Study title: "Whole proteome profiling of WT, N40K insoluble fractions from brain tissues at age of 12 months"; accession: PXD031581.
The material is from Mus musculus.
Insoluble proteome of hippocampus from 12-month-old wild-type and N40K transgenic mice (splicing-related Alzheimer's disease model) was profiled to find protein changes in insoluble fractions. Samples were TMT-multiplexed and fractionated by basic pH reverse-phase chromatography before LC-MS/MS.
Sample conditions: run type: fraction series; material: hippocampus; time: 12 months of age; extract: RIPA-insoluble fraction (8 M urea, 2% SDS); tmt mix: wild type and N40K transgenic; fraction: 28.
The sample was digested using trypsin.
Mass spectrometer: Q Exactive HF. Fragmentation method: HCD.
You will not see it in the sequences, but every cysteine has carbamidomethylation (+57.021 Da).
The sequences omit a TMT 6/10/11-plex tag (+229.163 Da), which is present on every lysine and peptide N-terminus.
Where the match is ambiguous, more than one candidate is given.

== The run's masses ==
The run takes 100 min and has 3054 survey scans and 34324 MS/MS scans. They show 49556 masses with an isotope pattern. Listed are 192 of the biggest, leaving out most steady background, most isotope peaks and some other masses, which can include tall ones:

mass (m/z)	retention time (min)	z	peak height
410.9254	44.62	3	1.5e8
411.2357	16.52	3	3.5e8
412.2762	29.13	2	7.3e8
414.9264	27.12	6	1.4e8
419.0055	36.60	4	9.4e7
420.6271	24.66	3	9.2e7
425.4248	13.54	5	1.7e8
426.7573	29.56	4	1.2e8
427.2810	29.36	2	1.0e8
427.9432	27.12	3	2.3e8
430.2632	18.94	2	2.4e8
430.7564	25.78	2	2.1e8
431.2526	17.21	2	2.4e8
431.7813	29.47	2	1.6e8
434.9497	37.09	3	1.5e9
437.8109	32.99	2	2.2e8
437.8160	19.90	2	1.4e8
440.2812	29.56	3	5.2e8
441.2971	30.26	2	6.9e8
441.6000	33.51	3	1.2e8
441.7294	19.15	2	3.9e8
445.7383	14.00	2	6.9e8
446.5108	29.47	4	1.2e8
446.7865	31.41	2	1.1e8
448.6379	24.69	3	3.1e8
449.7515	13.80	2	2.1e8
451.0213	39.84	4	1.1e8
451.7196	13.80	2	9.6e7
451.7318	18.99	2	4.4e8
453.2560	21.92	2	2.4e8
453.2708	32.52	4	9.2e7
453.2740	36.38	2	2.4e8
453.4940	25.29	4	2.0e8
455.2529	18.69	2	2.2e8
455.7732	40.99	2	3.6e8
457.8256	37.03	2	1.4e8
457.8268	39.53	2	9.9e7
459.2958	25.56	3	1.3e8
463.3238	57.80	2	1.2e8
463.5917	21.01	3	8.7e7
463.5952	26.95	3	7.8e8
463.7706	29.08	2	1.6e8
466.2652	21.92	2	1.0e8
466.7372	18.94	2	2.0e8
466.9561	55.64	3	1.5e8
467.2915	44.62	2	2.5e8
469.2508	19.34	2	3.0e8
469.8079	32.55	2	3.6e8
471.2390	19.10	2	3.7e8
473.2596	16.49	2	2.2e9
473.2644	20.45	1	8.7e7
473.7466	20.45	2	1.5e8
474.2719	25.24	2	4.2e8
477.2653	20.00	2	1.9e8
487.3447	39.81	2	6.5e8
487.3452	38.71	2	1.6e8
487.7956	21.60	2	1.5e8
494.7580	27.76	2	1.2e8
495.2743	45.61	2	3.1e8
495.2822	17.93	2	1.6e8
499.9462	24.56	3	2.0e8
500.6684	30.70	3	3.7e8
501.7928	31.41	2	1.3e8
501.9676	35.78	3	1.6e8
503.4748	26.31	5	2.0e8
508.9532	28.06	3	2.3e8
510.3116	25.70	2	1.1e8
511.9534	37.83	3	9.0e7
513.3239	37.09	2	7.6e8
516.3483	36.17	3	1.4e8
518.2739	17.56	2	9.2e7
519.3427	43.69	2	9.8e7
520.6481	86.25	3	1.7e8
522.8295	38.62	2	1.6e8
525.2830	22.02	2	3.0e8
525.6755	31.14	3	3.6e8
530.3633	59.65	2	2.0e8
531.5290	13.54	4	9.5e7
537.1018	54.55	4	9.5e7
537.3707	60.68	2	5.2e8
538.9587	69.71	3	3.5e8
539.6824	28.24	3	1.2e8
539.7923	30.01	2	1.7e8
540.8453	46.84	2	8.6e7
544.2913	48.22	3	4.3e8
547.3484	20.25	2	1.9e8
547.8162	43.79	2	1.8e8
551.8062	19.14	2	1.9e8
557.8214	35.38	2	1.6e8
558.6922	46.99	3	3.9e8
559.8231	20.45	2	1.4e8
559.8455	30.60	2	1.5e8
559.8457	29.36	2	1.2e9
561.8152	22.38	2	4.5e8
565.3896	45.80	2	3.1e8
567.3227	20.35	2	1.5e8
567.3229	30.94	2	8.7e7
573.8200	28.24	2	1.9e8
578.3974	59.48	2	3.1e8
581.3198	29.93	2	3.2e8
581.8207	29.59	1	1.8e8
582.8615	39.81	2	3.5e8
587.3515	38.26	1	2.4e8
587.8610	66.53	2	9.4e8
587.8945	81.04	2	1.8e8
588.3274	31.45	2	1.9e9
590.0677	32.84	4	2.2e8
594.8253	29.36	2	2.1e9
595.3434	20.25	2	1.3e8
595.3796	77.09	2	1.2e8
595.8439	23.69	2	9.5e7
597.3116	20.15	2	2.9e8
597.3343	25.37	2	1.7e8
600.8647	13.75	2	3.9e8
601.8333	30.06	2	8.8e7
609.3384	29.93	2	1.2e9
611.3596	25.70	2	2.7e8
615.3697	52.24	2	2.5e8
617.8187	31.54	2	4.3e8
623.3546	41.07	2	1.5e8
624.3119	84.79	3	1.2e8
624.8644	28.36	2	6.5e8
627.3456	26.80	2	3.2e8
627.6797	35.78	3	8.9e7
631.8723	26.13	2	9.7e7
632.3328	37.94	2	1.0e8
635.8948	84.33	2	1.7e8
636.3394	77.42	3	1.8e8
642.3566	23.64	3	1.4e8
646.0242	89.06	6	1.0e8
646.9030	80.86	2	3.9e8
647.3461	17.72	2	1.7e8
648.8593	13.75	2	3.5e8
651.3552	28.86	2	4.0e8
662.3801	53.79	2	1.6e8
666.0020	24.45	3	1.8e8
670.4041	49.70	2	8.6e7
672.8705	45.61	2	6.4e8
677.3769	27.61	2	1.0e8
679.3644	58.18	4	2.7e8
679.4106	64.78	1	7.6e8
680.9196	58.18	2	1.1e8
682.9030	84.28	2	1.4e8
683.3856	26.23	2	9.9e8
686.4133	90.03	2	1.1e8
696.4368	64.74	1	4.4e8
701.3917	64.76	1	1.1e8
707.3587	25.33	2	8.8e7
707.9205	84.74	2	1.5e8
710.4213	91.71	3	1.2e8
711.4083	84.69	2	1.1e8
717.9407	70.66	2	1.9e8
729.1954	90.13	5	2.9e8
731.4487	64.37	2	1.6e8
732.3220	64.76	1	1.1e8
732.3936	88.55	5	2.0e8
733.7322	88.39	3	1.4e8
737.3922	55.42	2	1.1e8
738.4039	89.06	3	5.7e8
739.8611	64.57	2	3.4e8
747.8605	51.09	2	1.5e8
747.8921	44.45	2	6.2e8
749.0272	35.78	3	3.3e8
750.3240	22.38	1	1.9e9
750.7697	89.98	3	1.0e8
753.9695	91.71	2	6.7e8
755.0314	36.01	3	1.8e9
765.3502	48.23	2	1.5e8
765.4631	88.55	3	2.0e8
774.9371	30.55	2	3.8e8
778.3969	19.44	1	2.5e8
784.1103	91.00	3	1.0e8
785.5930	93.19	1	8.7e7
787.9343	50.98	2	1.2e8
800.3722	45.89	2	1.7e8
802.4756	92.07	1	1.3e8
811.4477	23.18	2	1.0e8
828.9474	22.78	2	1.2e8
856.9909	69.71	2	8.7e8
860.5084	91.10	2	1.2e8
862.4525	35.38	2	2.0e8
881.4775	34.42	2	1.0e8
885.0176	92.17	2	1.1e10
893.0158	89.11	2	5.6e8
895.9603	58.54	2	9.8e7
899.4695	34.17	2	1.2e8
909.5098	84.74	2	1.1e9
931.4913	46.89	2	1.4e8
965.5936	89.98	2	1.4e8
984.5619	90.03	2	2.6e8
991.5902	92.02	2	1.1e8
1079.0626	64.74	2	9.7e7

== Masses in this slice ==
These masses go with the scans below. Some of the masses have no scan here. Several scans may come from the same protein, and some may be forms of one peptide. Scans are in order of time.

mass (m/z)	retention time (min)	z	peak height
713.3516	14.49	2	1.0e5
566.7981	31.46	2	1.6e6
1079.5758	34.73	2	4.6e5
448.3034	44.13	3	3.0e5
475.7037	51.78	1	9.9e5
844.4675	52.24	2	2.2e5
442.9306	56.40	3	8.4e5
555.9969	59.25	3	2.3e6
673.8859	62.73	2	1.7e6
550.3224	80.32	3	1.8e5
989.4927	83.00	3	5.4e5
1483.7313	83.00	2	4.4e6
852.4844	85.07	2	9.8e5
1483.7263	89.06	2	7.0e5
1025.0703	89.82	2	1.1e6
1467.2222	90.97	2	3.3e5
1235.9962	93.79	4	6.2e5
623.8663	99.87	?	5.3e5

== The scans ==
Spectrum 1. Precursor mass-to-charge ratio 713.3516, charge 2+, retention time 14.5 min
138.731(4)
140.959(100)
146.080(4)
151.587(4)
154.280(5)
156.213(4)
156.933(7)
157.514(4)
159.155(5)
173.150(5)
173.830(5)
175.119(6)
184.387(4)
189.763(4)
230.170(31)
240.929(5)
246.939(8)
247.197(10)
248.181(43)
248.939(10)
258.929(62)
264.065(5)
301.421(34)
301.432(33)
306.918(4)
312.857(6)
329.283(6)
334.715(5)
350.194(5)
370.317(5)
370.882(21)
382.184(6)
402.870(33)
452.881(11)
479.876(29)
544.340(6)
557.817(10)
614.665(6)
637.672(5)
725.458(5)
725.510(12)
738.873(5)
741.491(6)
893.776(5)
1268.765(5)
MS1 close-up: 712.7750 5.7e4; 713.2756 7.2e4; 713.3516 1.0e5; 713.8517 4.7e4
Likeliest peptide: unidentified

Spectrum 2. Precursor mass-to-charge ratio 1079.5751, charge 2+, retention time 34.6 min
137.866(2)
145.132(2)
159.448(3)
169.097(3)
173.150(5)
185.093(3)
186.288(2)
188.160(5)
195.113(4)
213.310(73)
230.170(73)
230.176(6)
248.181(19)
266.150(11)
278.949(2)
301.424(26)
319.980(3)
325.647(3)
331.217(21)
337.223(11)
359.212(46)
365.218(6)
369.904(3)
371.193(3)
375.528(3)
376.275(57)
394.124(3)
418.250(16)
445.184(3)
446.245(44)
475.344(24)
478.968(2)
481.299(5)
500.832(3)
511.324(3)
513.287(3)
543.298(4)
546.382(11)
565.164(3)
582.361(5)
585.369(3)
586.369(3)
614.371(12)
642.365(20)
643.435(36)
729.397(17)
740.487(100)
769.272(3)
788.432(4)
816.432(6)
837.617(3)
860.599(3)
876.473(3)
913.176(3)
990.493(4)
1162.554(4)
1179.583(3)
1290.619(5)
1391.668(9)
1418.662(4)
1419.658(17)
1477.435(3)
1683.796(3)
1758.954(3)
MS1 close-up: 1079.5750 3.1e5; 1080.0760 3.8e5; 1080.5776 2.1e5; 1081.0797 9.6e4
Likeliest peptide: ESPVSSSSGNQEPPAVK, probability 99%
From: DmX-like protein 1 (Dmxl1, Q6PNC0)
Marked peaks: 169.097 = PA internal; 185.093 = SP internal; 195.113 = PP internal; 230.170 = whole tag; 266.150 = PPA internal; 331.217 = a(1)+; 359.212 = b(1)+; 365.218 = PPAV internal; 371.193 = SPVS internal; 376.275 = y(1)+; 418.250 = a(2)+; 446.245 = b(2)+; 475.344 = y(2)+; 543.298 = b(3)+; 546.382 = y(3)+; 614.371 = a(4)+; 642.365 = b(4)+; 643.435 = y(4)+; 729.397 = b(5)+; 740.487 = y(5)+; 788.432 = a(6)+; 816.432 = b(6)+; 990.493 = b(8)+; 1418.662 = b(12)+; 1683.796 = b(15)+

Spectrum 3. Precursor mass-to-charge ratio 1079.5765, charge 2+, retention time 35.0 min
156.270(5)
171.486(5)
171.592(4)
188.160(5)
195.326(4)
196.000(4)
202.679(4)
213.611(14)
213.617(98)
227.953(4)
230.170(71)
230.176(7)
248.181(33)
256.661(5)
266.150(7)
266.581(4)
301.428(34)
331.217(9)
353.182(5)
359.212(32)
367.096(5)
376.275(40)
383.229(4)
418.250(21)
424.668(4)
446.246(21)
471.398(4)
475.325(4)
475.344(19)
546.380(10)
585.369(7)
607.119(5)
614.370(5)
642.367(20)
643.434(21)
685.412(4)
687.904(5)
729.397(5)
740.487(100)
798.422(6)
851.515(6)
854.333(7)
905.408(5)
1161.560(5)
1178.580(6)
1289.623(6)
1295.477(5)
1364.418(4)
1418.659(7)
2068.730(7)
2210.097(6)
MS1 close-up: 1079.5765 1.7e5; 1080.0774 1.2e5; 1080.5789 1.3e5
The same precursor as scan 2 and at about the same time. Recurring here: scan 2's b(4)+, b(5)+, b(12)+, y(1)+, y(2)+, y(3)+, y(4)+ and y(5)+.
Likeliest peptide: ESPVSSSSGNQEPPAVK, probability 99%
From: DmX-like protein 1 (Dmxl1, Q6PNC0)
Marked peaks: 230.170 = whole tag; 266.150 = PPA internal; 331.217 = a(1)+; 359.212 = b(1)+; 376.275 = y(1)+; 418.250 = a(2)+; 446.246 = b(2)+; 475.344 = y(2)+; 546.380 = y(3)+; 614.370 = a(4)+; 642.367 = b(4)+; 643.434 = y(4)+; 729.397 = b(5)+; 740.487 = y(5)+; 798.422 = b(6)-H2O+; 851.515 = y(6)-H2O+; 1161.560 = b(10)+; 1289.623 = b(11)+; 1418.659 = b(12)+

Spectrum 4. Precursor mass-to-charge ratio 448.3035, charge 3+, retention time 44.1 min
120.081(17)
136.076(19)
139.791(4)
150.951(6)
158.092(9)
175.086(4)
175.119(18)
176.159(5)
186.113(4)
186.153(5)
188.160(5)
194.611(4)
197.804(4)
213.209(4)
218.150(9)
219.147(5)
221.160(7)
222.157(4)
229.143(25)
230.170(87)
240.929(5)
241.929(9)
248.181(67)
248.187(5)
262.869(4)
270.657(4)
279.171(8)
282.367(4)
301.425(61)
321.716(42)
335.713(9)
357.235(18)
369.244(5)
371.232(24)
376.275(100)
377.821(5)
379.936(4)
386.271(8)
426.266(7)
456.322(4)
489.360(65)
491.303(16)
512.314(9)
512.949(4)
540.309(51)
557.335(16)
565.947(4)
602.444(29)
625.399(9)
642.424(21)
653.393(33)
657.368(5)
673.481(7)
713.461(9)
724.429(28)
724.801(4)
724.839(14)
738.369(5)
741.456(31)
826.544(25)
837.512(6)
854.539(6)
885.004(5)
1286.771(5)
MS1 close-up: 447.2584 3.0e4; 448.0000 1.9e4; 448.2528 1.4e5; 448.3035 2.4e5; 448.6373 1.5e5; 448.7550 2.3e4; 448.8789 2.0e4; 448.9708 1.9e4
Likeliest peptide: RGNLALLK, probability 99%
From: Ankyrin repeat domain 29 (Ankrd29, D3YVV3)
Marked peaks: 230.170 = whole tag; 270.657 = b(3)-NH3++; 279.171 = b(3)++; 335.713 = b(4)++; 371.232 = b(5)++; 376.275 = y(1)+; 386.271 = b(1)+; 426.266 = b(2)-NH3+; 489.360 = y(2)+; 540.309 = b(3)-NH3+; 557.335 = b(3)+; 602.444 = y(3)+; 653.393 = b(4)-NH3+; 673.481 = y(4)+; 713.461 = a(5)+; 724.429 = b(5)-NH3+; 741.456 = b(5)+; 826.544 = a(6)+; 837.512 = b(6)-NH3+; 854.539 = b(6)+

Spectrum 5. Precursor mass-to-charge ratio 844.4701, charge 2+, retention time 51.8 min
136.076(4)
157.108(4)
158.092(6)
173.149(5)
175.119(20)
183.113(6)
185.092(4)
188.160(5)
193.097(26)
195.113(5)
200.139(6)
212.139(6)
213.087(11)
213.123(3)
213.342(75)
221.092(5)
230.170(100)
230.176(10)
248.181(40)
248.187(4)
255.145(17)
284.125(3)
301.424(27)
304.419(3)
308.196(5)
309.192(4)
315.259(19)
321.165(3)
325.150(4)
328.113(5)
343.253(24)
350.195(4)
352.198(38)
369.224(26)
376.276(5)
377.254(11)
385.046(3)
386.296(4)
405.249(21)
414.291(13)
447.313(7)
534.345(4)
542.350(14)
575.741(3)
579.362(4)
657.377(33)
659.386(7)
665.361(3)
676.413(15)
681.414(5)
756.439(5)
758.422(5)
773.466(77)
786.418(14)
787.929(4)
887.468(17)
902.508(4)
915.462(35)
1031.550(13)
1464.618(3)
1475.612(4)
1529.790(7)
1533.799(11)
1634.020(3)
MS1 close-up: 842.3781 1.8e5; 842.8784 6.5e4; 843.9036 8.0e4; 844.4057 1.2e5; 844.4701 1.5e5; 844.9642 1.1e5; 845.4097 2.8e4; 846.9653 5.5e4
Likeliest peptide: LAQDEEPPPLPPR, probability 90%
From: Spermatogenesis-associated protein 2-like protein (Spata2l, Q8BNN1)
Marked peaks: 157.108 = y(1)-H2O+; 158.092 = y(1)-NH3+; 175.119 = y(1)+; 195.113 = PP internal; 230.170 = whole tag; 255.145 = y(2)-NH3+; 308.196 = PPL internal; 315.259 = a(1)+; 343.253 = b(1)+; 352.198 = y(3)-NH3+; 369.224 = y(3)+; 386.296 = a(2)+; 405.249 = PPPL internal; 414.291 = b(2)+; 542.350 = b(3)+; 579.362 = y(5)+; 657.377 = b(4)+; 659.386 = y(6)-NH3+; 676.413 = y(6)+; 756.439 = y(7)-NH3+; 758.422 = a(5)+; 773.466 = y(7)+; 786.418 = b(5)+; 887.468 = a(6)+; 902.508 = y(8)+; 915.462 = b(6)+; 1031.550 = y(9)+

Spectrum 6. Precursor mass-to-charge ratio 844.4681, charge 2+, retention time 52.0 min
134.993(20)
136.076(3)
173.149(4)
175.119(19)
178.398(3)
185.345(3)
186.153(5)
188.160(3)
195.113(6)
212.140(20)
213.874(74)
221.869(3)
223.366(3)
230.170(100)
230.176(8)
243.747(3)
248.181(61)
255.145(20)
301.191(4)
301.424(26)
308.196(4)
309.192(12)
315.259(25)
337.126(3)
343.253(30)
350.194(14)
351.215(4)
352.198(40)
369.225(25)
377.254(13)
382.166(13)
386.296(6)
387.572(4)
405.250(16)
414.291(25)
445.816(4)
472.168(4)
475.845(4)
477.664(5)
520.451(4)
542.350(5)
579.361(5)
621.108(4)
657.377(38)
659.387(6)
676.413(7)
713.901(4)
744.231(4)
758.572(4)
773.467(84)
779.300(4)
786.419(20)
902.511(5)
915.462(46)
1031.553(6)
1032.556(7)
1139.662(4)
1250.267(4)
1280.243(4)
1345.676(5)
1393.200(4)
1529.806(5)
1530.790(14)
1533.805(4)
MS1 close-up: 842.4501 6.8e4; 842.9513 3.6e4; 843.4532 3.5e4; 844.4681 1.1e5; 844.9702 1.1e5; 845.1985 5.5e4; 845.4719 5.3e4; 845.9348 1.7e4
Same precursor as scan 5 and at about the same time. The peaks in common include scan 5's b(6)+, y(1)+, y(3)+, y(5)+, y(6)+, y(7)+, y(8)+ and y(9)+.
Likeliest peptide: LAQDEEPPPLPPR, probability 99%
From: Spermatogenesis-associated protein 2-like protein (Spata2l, Q8BNN1)
Marked peaks: 175.119 = y(1)+; 195.113 = PP internal; 230.170 = whole tag; 255.145 = y(2)-NH3+; 308.196 = PPL internal; 315.259 = a(1)+; 343.253 = b(1)+; 351.215 = y(3)-H2O+; 352.198 = y(3)-NH3+; 369.225 = y(3)+; 386.296 = a(2)+; 405.250 = PPPL internal; 414.291 = b(2)+; 542.350 = b(3)+; 579.361 = y(5)+; 657.377 = b(4)+; 659.387 = y(6)-NH3+; 676.413 = y(6)+; 773.467 = y(7)+; 786.419 = b(5)+; 902.511 = y(8)+; 915.462 = b(6)+; 1031.553 = y(9)+; 1345.676 = y(12)+

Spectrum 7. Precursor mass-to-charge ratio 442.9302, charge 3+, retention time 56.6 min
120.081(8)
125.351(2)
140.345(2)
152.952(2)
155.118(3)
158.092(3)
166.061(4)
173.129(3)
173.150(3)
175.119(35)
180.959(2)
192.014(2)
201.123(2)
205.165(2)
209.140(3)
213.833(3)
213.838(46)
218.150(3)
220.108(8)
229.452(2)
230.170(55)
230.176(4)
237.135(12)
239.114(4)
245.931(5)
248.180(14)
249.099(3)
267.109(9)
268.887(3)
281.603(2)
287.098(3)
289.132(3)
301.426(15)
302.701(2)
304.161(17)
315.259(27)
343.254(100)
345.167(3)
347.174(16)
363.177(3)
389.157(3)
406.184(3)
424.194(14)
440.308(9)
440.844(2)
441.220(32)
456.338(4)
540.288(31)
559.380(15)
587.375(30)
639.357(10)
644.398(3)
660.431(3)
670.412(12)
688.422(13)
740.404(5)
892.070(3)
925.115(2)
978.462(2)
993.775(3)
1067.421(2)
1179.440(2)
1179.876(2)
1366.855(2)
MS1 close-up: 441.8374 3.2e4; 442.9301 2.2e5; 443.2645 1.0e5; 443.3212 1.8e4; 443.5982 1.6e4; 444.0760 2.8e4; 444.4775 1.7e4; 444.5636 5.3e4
Likeliest peptide: LPFTVVHER, probability 99%
From: GPI-anchor transamidase component PIGS (Pigs, Q6PD26)
Marked peaks: 120.081 = immonium F; 158.092 = y(1)-NH3+; 173.129 = TV-CO internal; 175.119 = y(1)+; 201.123 = TV internal; 209.140 = VH-CO internal; 230.170 = whole tag; 237.135 = VH internal; 239.114 = HE-CO internal; 249.099 = HE-H2O internal; 267.109 = HE internal; 304.161 = y(2)+; 315.259 = a(1)+; 343.254 = b(1)+; 424.194 = y(3)-NH3+; 440.308 = b(2)+; 441.220 = y(3)+; 540.288 = y(4)+; 559.380 = a(3)+; 587.375 = b(3)+; 639.357 = y(5)+; 660.431 = a(4)+; 670.412 = b(4)-H2O+; 688.422 = b(4)+; 740.404 = y(6)+

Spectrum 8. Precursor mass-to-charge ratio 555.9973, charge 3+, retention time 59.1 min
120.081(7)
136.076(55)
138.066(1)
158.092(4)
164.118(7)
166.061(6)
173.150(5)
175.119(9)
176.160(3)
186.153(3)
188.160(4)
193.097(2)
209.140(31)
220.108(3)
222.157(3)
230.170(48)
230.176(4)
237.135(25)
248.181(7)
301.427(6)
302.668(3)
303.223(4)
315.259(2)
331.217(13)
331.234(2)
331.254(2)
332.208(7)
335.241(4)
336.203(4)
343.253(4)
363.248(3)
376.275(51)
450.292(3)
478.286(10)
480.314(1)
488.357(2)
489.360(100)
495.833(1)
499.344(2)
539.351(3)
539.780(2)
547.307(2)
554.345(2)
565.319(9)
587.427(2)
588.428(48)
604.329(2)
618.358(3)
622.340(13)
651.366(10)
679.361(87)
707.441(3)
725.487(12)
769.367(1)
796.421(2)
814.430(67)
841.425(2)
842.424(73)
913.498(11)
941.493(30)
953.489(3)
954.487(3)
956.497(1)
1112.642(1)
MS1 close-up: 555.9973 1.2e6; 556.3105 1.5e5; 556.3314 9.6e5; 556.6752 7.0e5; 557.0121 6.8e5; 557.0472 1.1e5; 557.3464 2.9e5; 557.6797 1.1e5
Likeliest peptide: TFSGGYVHVLK, probability 99%
From: Spermatogenesis-associated protein 2-like protein (Spata2l, Q8BNN1)
Marked peaks: 120.081 = immonium F; 136.076 = immonium Y; 209.140 = VH-CO internal; 230.170 = whole tag; 237.135 = VH internal; 303.223 = a(1)+; 331.217 = b(1)+; 336.203 = VHV internal; 363.248 = y(4)++; 376.275 = y(1)+; 450.292 = a(2)+; 478.286 = b(2)+; 489.360 = y(2)+; 539.780 = b(8)++; 547.307 = b(3)-H2O+; 565.319 = b(3)+; 588.428 = y(3)+; 604.329 = b(4)-H2O+; 622.340 = b(4)+; 651.366 = a(5)+; 679.361 = b(5)+; 725.487 = y(4)+; 814.430 = a(6)+; 842.424 = b(6)+; 913.498 = a(7)+; 941.493 = b(7)+

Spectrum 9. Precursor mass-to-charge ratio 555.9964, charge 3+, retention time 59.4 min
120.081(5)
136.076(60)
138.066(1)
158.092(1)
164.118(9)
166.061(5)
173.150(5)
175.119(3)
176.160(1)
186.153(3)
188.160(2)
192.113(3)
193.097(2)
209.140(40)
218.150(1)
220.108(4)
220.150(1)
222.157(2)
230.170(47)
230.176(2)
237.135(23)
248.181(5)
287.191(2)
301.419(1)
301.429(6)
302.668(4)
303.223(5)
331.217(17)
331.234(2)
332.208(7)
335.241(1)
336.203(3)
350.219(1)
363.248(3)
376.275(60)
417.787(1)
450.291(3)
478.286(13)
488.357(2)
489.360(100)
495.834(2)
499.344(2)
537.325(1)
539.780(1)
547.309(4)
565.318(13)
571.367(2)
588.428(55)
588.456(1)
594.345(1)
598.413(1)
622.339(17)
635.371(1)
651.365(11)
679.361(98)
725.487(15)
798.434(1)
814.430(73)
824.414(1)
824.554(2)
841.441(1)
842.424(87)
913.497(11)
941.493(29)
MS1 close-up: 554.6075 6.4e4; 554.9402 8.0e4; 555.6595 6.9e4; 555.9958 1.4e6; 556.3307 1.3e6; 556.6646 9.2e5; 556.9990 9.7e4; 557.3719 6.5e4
Same precursor as scan 8 and at about the same time. Shared peaks include that scan's b(6)+, b(7)+, b(8)++, y(1)+, y(2)+, y(3)+, y(4)+ and y(4)++.
Likeliest peptide: TFSGGYVHVLK, probability 99%
From: Spermatogenesis-associated protein 2-like protein (Spata2l, Q8BNN1)
Marked peaks: 120.081 = immonium F; 136.076 = immonium Y; 209.140 = VH-CO internal; 230.170 = whole tag; 237.135 = VH internal; 303.223 = a(1)+; 331.217 = b(1)+; 336.203 = VHV internal; 350.219 = HVL internal; 363.248 = y(4)++; 376.275 = y(1)+; 450.291 = a(2)+; 478.286 = b(2)+; 489.360 = y(2)+; 537.325 = a(3)+; 539.780 = b(8)++; 547.309 = b(3)-H2O+; 565.318 = b(3)+; 588.428 = y(3)+; 594.345 = a(4)+; 622.339 = b(4)+; 651.365 = a(5)+; 679.361 = b(5)+; 725.487 = y(4)+; 814.430 = a(6)+; 824.414 = b(6)-H2O+; 824.554 = y(5)+; 842.424 = b(6)+; 913.497 = a(7)+; 941.493 = b(7)+

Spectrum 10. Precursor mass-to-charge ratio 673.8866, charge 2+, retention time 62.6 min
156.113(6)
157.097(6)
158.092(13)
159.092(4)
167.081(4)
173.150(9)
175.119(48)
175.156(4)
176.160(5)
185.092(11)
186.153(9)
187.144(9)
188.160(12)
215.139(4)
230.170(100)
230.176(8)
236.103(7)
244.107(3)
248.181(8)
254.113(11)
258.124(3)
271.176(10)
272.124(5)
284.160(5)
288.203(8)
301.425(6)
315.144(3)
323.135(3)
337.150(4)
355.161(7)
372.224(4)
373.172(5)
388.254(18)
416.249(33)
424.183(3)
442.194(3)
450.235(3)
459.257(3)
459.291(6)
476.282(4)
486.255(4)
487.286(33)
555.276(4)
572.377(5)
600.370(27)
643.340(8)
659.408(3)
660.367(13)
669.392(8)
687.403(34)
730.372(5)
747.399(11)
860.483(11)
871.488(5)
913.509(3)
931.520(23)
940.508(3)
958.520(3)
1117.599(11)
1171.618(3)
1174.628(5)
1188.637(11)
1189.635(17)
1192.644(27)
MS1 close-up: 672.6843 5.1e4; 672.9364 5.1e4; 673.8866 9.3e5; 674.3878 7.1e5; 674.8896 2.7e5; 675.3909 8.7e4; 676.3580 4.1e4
Likeliest peptide: WALSPSSTLR, probability 99%
From: Protein-arginine deiminase type-2 (Padi2, Q08642)
Marked peaks: 157.097 = SP-CO internal; 158.092 = y(1)-NH3+; 159.092 = immonium W; 167.081 = SP-H2O internal; 175.119 = y(1)+; 185.092 = SP internal; 187.144 = TL-CO internal; 215.139 = TL internal; 230.170 = whole tag; 254.113 = SPS-H2O internal; 271.176 = y(2)-NH3+; 272.124 = SPS internal; 288.203 = y(2)+; 372.224 = y(3)-NH3+; 373.172 = PSST internal; 388.254 = a(1)+; 416.249 = b(1)+; 459.257 = y(4)-NH3+; 459.291 = a(2)+; 476.282 = y(4)+; 486.255 = PSSTL internal; 487.286 = b(2)+; 572.377 = a(3)+; 600.370 = b(3)+; 643.340 = y(6)-NH3+; 659.408 = a(4)+; 660.367 = y(6)+; 669.392 = b(4)-H2O+; 687.403 = b(4)+; 730.372 = y(7)-NH3+; 747.399 = y(7)+; 860.483 = y(8)+; 871.488 = b(6)+; 913.509 = y(9)-H2O+; 931.520 = y(9)+; 940.508 = b(7)-H2O+; 958.520 = b(7)+

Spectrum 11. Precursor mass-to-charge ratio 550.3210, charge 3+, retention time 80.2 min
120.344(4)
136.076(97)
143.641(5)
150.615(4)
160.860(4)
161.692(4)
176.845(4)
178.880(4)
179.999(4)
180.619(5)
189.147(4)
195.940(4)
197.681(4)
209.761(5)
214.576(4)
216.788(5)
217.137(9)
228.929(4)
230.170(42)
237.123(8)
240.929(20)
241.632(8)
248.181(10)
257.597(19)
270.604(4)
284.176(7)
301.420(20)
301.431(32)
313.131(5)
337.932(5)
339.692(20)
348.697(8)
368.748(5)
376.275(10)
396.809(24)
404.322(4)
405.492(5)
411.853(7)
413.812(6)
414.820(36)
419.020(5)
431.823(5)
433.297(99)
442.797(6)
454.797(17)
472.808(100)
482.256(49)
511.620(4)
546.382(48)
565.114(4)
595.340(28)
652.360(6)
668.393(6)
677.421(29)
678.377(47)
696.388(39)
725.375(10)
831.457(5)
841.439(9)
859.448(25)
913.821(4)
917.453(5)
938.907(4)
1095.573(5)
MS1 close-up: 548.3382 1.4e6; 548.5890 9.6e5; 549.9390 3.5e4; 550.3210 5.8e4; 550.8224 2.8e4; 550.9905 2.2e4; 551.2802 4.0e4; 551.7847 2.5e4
Likeliest peptide: HDLTYIMLGK, probability 99%
From: BBSome complex member BBS4 (Bbs4, Q8C1Z7)
Marked peaks: 136.076 = immonium Y; 230.170 = whole tag; 241.632 = b(2)++; 339.692 = b(4)-H2O++; 348.697 = b(4)++; 376.275 = y(1)+; 433.297 = y(2)+; 482.256 = b(2)+; 546.382 = y(3)+; 595.340 = b(3)+; 668.393 = a(4)+; 677.421 = y(4)+; 678.377 = b(4)-H2O+; 696.388 = b(4)+; 831.457 = a(5)+; 841.439 = b(5)-H2O+; 859.448 = b(5)+

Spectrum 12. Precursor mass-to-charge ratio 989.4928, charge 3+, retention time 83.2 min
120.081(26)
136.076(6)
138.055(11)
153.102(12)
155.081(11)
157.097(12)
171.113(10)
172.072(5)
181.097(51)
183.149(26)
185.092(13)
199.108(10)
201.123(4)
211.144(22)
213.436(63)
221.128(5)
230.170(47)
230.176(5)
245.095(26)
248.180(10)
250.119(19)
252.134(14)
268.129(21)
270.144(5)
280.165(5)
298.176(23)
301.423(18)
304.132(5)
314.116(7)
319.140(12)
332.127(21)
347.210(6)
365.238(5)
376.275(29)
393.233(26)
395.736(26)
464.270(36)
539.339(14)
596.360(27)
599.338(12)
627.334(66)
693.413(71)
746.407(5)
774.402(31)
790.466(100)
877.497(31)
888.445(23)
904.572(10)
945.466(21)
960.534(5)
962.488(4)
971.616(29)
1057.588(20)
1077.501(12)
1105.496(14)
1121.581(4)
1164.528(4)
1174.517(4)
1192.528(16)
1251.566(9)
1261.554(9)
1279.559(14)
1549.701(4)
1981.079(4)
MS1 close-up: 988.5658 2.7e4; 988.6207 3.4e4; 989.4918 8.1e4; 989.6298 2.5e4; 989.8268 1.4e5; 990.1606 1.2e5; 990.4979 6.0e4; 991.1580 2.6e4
Likeliest peptide: YAYFNGCSSPTAPLSPM(ox)SPPGYK, probability 99%
From: Gap junction alpha-1 protein (Gja1, P23242)
Marked peaks: 120.081 = immonium F; 136.076 = immonium Y; 155.081 = PG internal; 157.097 = SP-CO internal; 171.113 = PT-CO internal; 172.072 = NG internal; 181.097 = PT-H2O internal; 183.149 = PL-CO internal; 185.092 = SP internal; 199.108 = PT internal; 201.123 = LS internal; 211.144 = PL internal; 230.170 = whole tag; 245.095 = PM(ox) internal; 252.134 = PPG internal; 270.144 = PTA internal; 280.165 = PLS-H2O internal; 298.176 = PLS internal; 314.116 = SPM(ox)-H2O internal; 319.140 = FNG internal; 332.127 = SPM(ox) internal; 347.210 = y(4)++; 365.238 = a(1)+; 376.275 = y(1)+; 393.233 = b(1)+; 395.736 = y(5)++; 464.270 = b(2)+; 539.339 = y(2)+; 596.360 = y(3)+; 599.338 = a(3)+; 627.334 = b(3)+; 693.413 = y(4)+; 746.407 = a(4)+; 774.402 = b(4)+; 790.466 = y(5)+; 877.497 = y(6)+; 888.445 = b(5)+; 945.466 = b(6)+; 960.534 = y(7)-CH4SO+; 1057.588 = y(8)-CH4SO+; 1077.501 = a(7)+; 1105.496 = b(7)+; 1121.581 = y(8)+; 1164.528 = a(8)+; 1174.517 = b(8)-H2O+; 1192.528 = b(8)+; 1251.566 = a(9)+; 1261.554 = b(9)-H2O+; 1279.559 = b(9)+

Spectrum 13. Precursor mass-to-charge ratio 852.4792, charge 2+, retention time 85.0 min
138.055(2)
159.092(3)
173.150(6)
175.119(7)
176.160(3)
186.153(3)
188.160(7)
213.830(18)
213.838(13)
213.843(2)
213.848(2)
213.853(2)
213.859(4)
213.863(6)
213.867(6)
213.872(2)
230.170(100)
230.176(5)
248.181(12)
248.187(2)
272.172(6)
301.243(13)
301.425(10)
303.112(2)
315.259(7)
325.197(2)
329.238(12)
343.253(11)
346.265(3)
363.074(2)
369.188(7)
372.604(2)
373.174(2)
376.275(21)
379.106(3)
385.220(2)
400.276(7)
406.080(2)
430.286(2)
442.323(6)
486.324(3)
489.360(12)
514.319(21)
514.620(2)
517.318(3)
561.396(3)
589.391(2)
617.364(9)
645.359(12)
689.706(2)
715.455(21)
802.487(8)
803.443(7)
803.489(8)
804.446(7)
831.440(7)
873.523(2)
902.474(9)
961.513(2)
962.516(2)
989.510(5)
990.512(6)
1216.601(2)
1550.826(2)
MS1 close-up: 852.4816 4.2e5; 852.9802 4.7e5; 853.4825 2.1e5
Likeliest peptide: IGNMWASPELK, probability 99%
From: Protein transport protein Sec16A (Sec16a, E9QAT4)
Marked peaks: 159.092 = immonium W; 230.170 = whole tag; 303.112 = GNM internal; 315.259 = a(1)+; 343.253 = b(1)+; 376.275 = y(1)+; 400.276 = b(2)+; 486.324 = a(3)+; 489.360 = y(2)+; 514.319 = b(3)+; 617.364 = a(4)+; 645.359 = b(4)+; 715.455 = y(4)+; 802.487 = y(5)+; 803.443 = a(5)+; 803.489 = y(5)+ isotope; 804.446 = a(5)+ isotope; 831.440 = b(5)+; 873.523 = y(6)+; 902.474 = b(6)+; 961.513 = a(7)+; 962.516 = a(7)+ isotope; 989.510 = b(7)+

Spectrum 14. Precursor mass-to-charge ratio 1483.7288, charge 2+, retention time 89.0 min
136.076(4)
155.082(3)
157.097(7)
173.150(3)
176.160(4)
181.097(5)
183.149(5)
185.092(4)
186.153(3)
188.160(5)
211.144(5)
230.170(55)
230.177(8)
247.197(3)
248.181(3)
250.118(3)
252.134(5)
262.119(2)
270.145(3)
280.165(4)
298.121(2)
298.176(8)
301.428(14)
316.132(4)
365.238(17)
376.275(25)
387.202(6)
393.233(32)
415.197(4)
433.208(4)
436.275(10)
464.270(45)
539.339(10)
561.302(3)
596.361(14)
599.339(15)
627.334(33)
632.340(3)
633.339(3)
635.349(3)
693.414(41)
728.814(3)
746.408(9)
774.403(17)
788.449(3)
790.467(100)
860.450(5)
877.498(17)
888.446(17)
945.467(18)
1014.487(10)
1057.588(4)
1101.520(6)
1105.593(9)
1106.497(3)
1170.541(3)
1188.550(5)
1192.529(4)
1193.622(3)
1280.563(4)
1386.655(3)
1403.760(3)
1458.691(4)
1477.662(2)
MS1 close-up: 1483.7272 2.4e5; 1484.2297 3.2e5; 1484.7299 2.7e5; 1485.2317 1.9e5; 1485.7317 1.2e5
Same neutral mass as scan 12, at another charge, but 6 min later. Recurring here: that scan's b(6)+, b(8)+, y(1)+, y(2)+, y(3)+, y(4)+, y(5)+ and y(6)+.
Likeliest peptide: YAYFNGCSSPTAPLSPM(ox)SPPGYK, probability 95%
From: Gap junction alpha-1 protein (Gja1, P23242)
Marked peaks: 136.076 = immonium Y; 155.082 = PG internal; 157.097 = SP-CO internal; 183.149 = PL-CO internal; 185.092 = SP internal; 211.144 = PL internal; 230.170 = whole tag; 252.134 = PPG internal; 262.119 = FN internal; 270.145 = PTA internal; 280.165 = PLS-H2O internal; 298.176 = PLS internal; 365.238 = a(1)+; 376.275 = y(1)+; 393.233 = b(1)+; 415.197 = PPGY internal; 436.275 = a(2)+; 464.270 = b(2)+; 539.339 = y(2)+; 596.361 = y(3)+; 599.339 = a(3)+; 627.334 = b(3)+; 693.414 = y(4)+; 746.408 = a(4)+; 774.403 = b(4)+; 790.467 = y(5)+; 860.450 = a(5)+; 877.498 = y(6)+; 888.446 = b(5)+; 945.467 = b(6)+; 1057.588 = y(8)-CH4SO+; 1192.529 = b(8)+; 1477.662 = b(11)+

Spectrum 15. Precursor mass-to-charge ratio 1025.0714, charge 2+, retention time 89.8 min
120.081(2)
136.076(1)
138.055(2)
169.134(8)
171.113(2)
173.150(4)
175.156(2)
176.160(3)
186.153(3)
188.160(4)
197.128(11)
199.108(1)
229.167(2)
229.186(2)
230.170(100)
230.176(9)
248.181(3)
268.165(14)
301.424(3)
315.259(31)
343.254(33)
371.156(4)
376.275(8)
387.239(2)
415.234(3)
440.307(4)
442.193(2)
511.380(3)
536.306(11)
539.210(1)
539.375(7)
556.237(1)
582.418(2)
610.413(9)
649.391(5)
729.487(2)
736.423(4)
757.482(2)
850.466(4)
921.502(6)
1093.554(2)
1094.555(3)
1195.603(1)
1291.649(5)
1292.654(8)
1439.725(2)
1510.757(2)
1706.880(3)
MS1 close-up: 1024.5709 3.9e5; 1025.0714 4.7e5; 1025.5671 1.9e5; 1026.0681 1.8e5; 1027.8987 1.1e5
Likeliest peptide: IPVAFPTGDANSLCK selected as M+1, probability 99%
From: DmX-like protein 1 (Dmxl1, Q6PNC0)
Marked peaks: 120.081 = immonium F; 230.170 = whole tag; 268.165 = PVA internal; 315.259 = a(1)+; 343.254 = b(1)+; 371.156 = PTGD internal; 376.275 = y(1)+; 415.234 = PVAF internal; 440.307 = b(2)+; 442.193 = PTGDA internal; 511.380 = a(3)+; 536.306 = y(2)+; 539.375 = b(3)+; 556.237 = PTGDAN internal; 582.418 = a(4)+; 610.413 = b(4)+; 649.391 = y(3)+; 729.487 = a(5)+; 736.423 = y(4)+; 757.482 = b(5)+; 850.466 = y(5)+; 921.502 = y(6)+; 1093.554 = y(8)+; 1094.555 = y(8)+ isotope; 1291.649 = y(10)+; 1292.654 = y(10)+ isotope

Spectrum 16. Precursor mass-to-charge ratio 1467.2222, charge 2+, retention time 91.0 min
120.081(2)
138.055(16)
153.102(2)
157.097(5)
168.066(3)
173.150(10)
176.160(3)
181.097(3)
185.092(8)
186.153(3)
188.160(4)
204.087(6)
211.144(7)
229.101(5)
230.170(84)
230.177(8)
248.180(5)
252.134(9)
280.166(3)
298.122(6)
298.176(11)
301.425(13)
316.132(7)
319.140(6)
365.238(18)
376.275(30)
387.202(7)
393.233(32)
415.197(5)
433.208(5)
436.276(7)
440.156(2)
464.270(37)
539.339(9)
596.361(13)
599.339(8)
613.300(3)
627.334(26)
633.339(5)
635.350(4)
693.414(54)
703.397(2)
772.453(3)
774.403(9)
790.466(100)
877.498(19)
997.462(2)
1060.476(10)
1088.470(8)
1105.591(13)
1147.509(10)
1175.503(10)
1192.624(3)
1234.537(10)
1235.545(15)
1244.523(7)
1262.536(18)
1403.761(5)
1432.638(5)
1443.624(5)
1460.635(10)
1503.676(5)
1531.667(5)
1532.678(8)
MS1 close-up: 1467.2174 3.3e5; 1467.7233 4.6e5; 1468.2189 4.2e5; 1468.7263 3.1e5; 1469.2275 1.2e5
Against scan 14, the neutral mass is about 33.01 Da lighter. The peaks in common include scan 14's b(3)+, b(4)+, y(1)+, y(2)+, y(3)+, y(4)+, y(5)+ and y(6)+.
Likeliest peptide: YAYFN(-nh3)GCSSPTAPLSPMSPPGYK, probability 75%; alternatively none of these, probability 25%
From: Gap junction alpha-1 protein (Gja1, P23242), if the peptide is right
Marked peaks: 120.081 = immonium F; 157.097 = SP-CO internal; 185.092 = SP internal; 211.144 = PL internal; 229.101 = PM internal; 230.170 = whole tag; 252.134 = PPG internal; 280.166 = PLS-H2O internal; 298.122 = SPM-H2O internal; 298.176 = PLS internal; 316.132 = SPM internal; 365.238 = a(1)+; 376.275 = y(1)+; 393.233 = b(1)+; 415.197 = PPGY internal; 436.276 = a(2)+; 464.270 = b(2)+; 539.339 = y(2)+; 596.361 = y(3)+; 599.339 = a(3)+; 613.300 = PLSPMS internal; 627.334 = b(3)+; 693.414 = y(4)+; 774.403 = b(4)+; 790.466 = y(5)+; 877.498 = y(6)+; 1060.476 = a(7)+; 1088.470 = b(7)+; 1105.591 = y(8)+; 1147.509 = a(8)+; 1175.503 = b(8)+; 1192.624 = y(9)+; 1234.537 = a(9)+; 1235.545 = a(9)+ isotope; 1244.523 = b(9)-H2O+; 1262.536 = b(9)+; 1432.638 = a(11)+; 1460.635 = b(11)+; 1503.676 = a(12)+; 1531.667 = b(12)+; 1532.678 = b(12)+ isotope

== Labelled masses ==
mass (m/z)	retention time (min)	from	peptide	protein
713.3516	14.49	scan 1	unassigned	-
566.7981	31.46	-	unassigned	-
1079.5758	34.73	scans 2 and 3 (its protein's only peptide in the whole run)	ESPVSSSSGNQEPPAVK	Dmxl1 (rests on one peptide)
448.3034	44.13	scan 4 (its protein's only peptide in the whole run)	RGNLALLK	Ankrd29 (rests on one peptide)
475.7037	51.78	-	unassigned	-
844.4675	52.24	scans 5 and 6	LAQDEEPPPLPPR	Spata2l
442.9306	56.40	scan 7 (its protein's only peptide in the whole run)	LPFTVVHER	Pigs (rests on one peptide)
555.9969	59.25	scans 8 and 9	TFSGGYVHVLK	Spata2l
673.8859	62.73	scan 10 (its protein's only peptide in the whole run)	WALSPSSTLR	Padi2 (rests on one peptide)
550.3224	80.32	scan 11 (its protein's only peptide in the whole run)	HDLTYIMLGK	Bbs4 (rests on one peptide)
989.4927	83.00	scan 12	YAYFNGCSSPTAPLSPM(ox)SPPGYK	Gja1
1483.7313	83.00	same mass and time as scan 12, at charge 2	YAYFNGCSSPTAPLSPM(ox)SPPGYK	Gja1
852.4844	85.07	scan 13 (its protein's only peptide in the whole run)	IGNMWASPELK	Sec16a (rests on one peptide)
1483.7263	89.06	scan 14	YAYFNGCSSPTAPLSPM(ox)SPPGYK	Gja1
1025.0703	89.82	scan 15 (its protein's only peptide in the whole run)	IPVAFPTGDANSLCK selected as M+1	Dmxl1 (rests on one peptide)
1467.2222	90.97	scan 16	YAYFN(-nh3)GCSSPTAPLSPMSPPGYK (uncertain)	Gja1, if the peptide is right
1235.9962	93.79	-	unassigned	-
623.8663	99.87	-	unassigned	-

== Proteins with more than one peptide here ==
- Scans 2, 3 and 15: 2 peptides of DmX-like protein 1 (Dmxl1, Q6PNC0). These scans cover residues 528-542 and 2391-2407 of its 3013 residues.
- Scans 5, 6, 8 and 9: 2 peptides of Spermatogenesis-associated protein 2-like protein (Spata2l, Q8BNN1). These scans cover residues 102-112 and 203-215 of its 426 residues.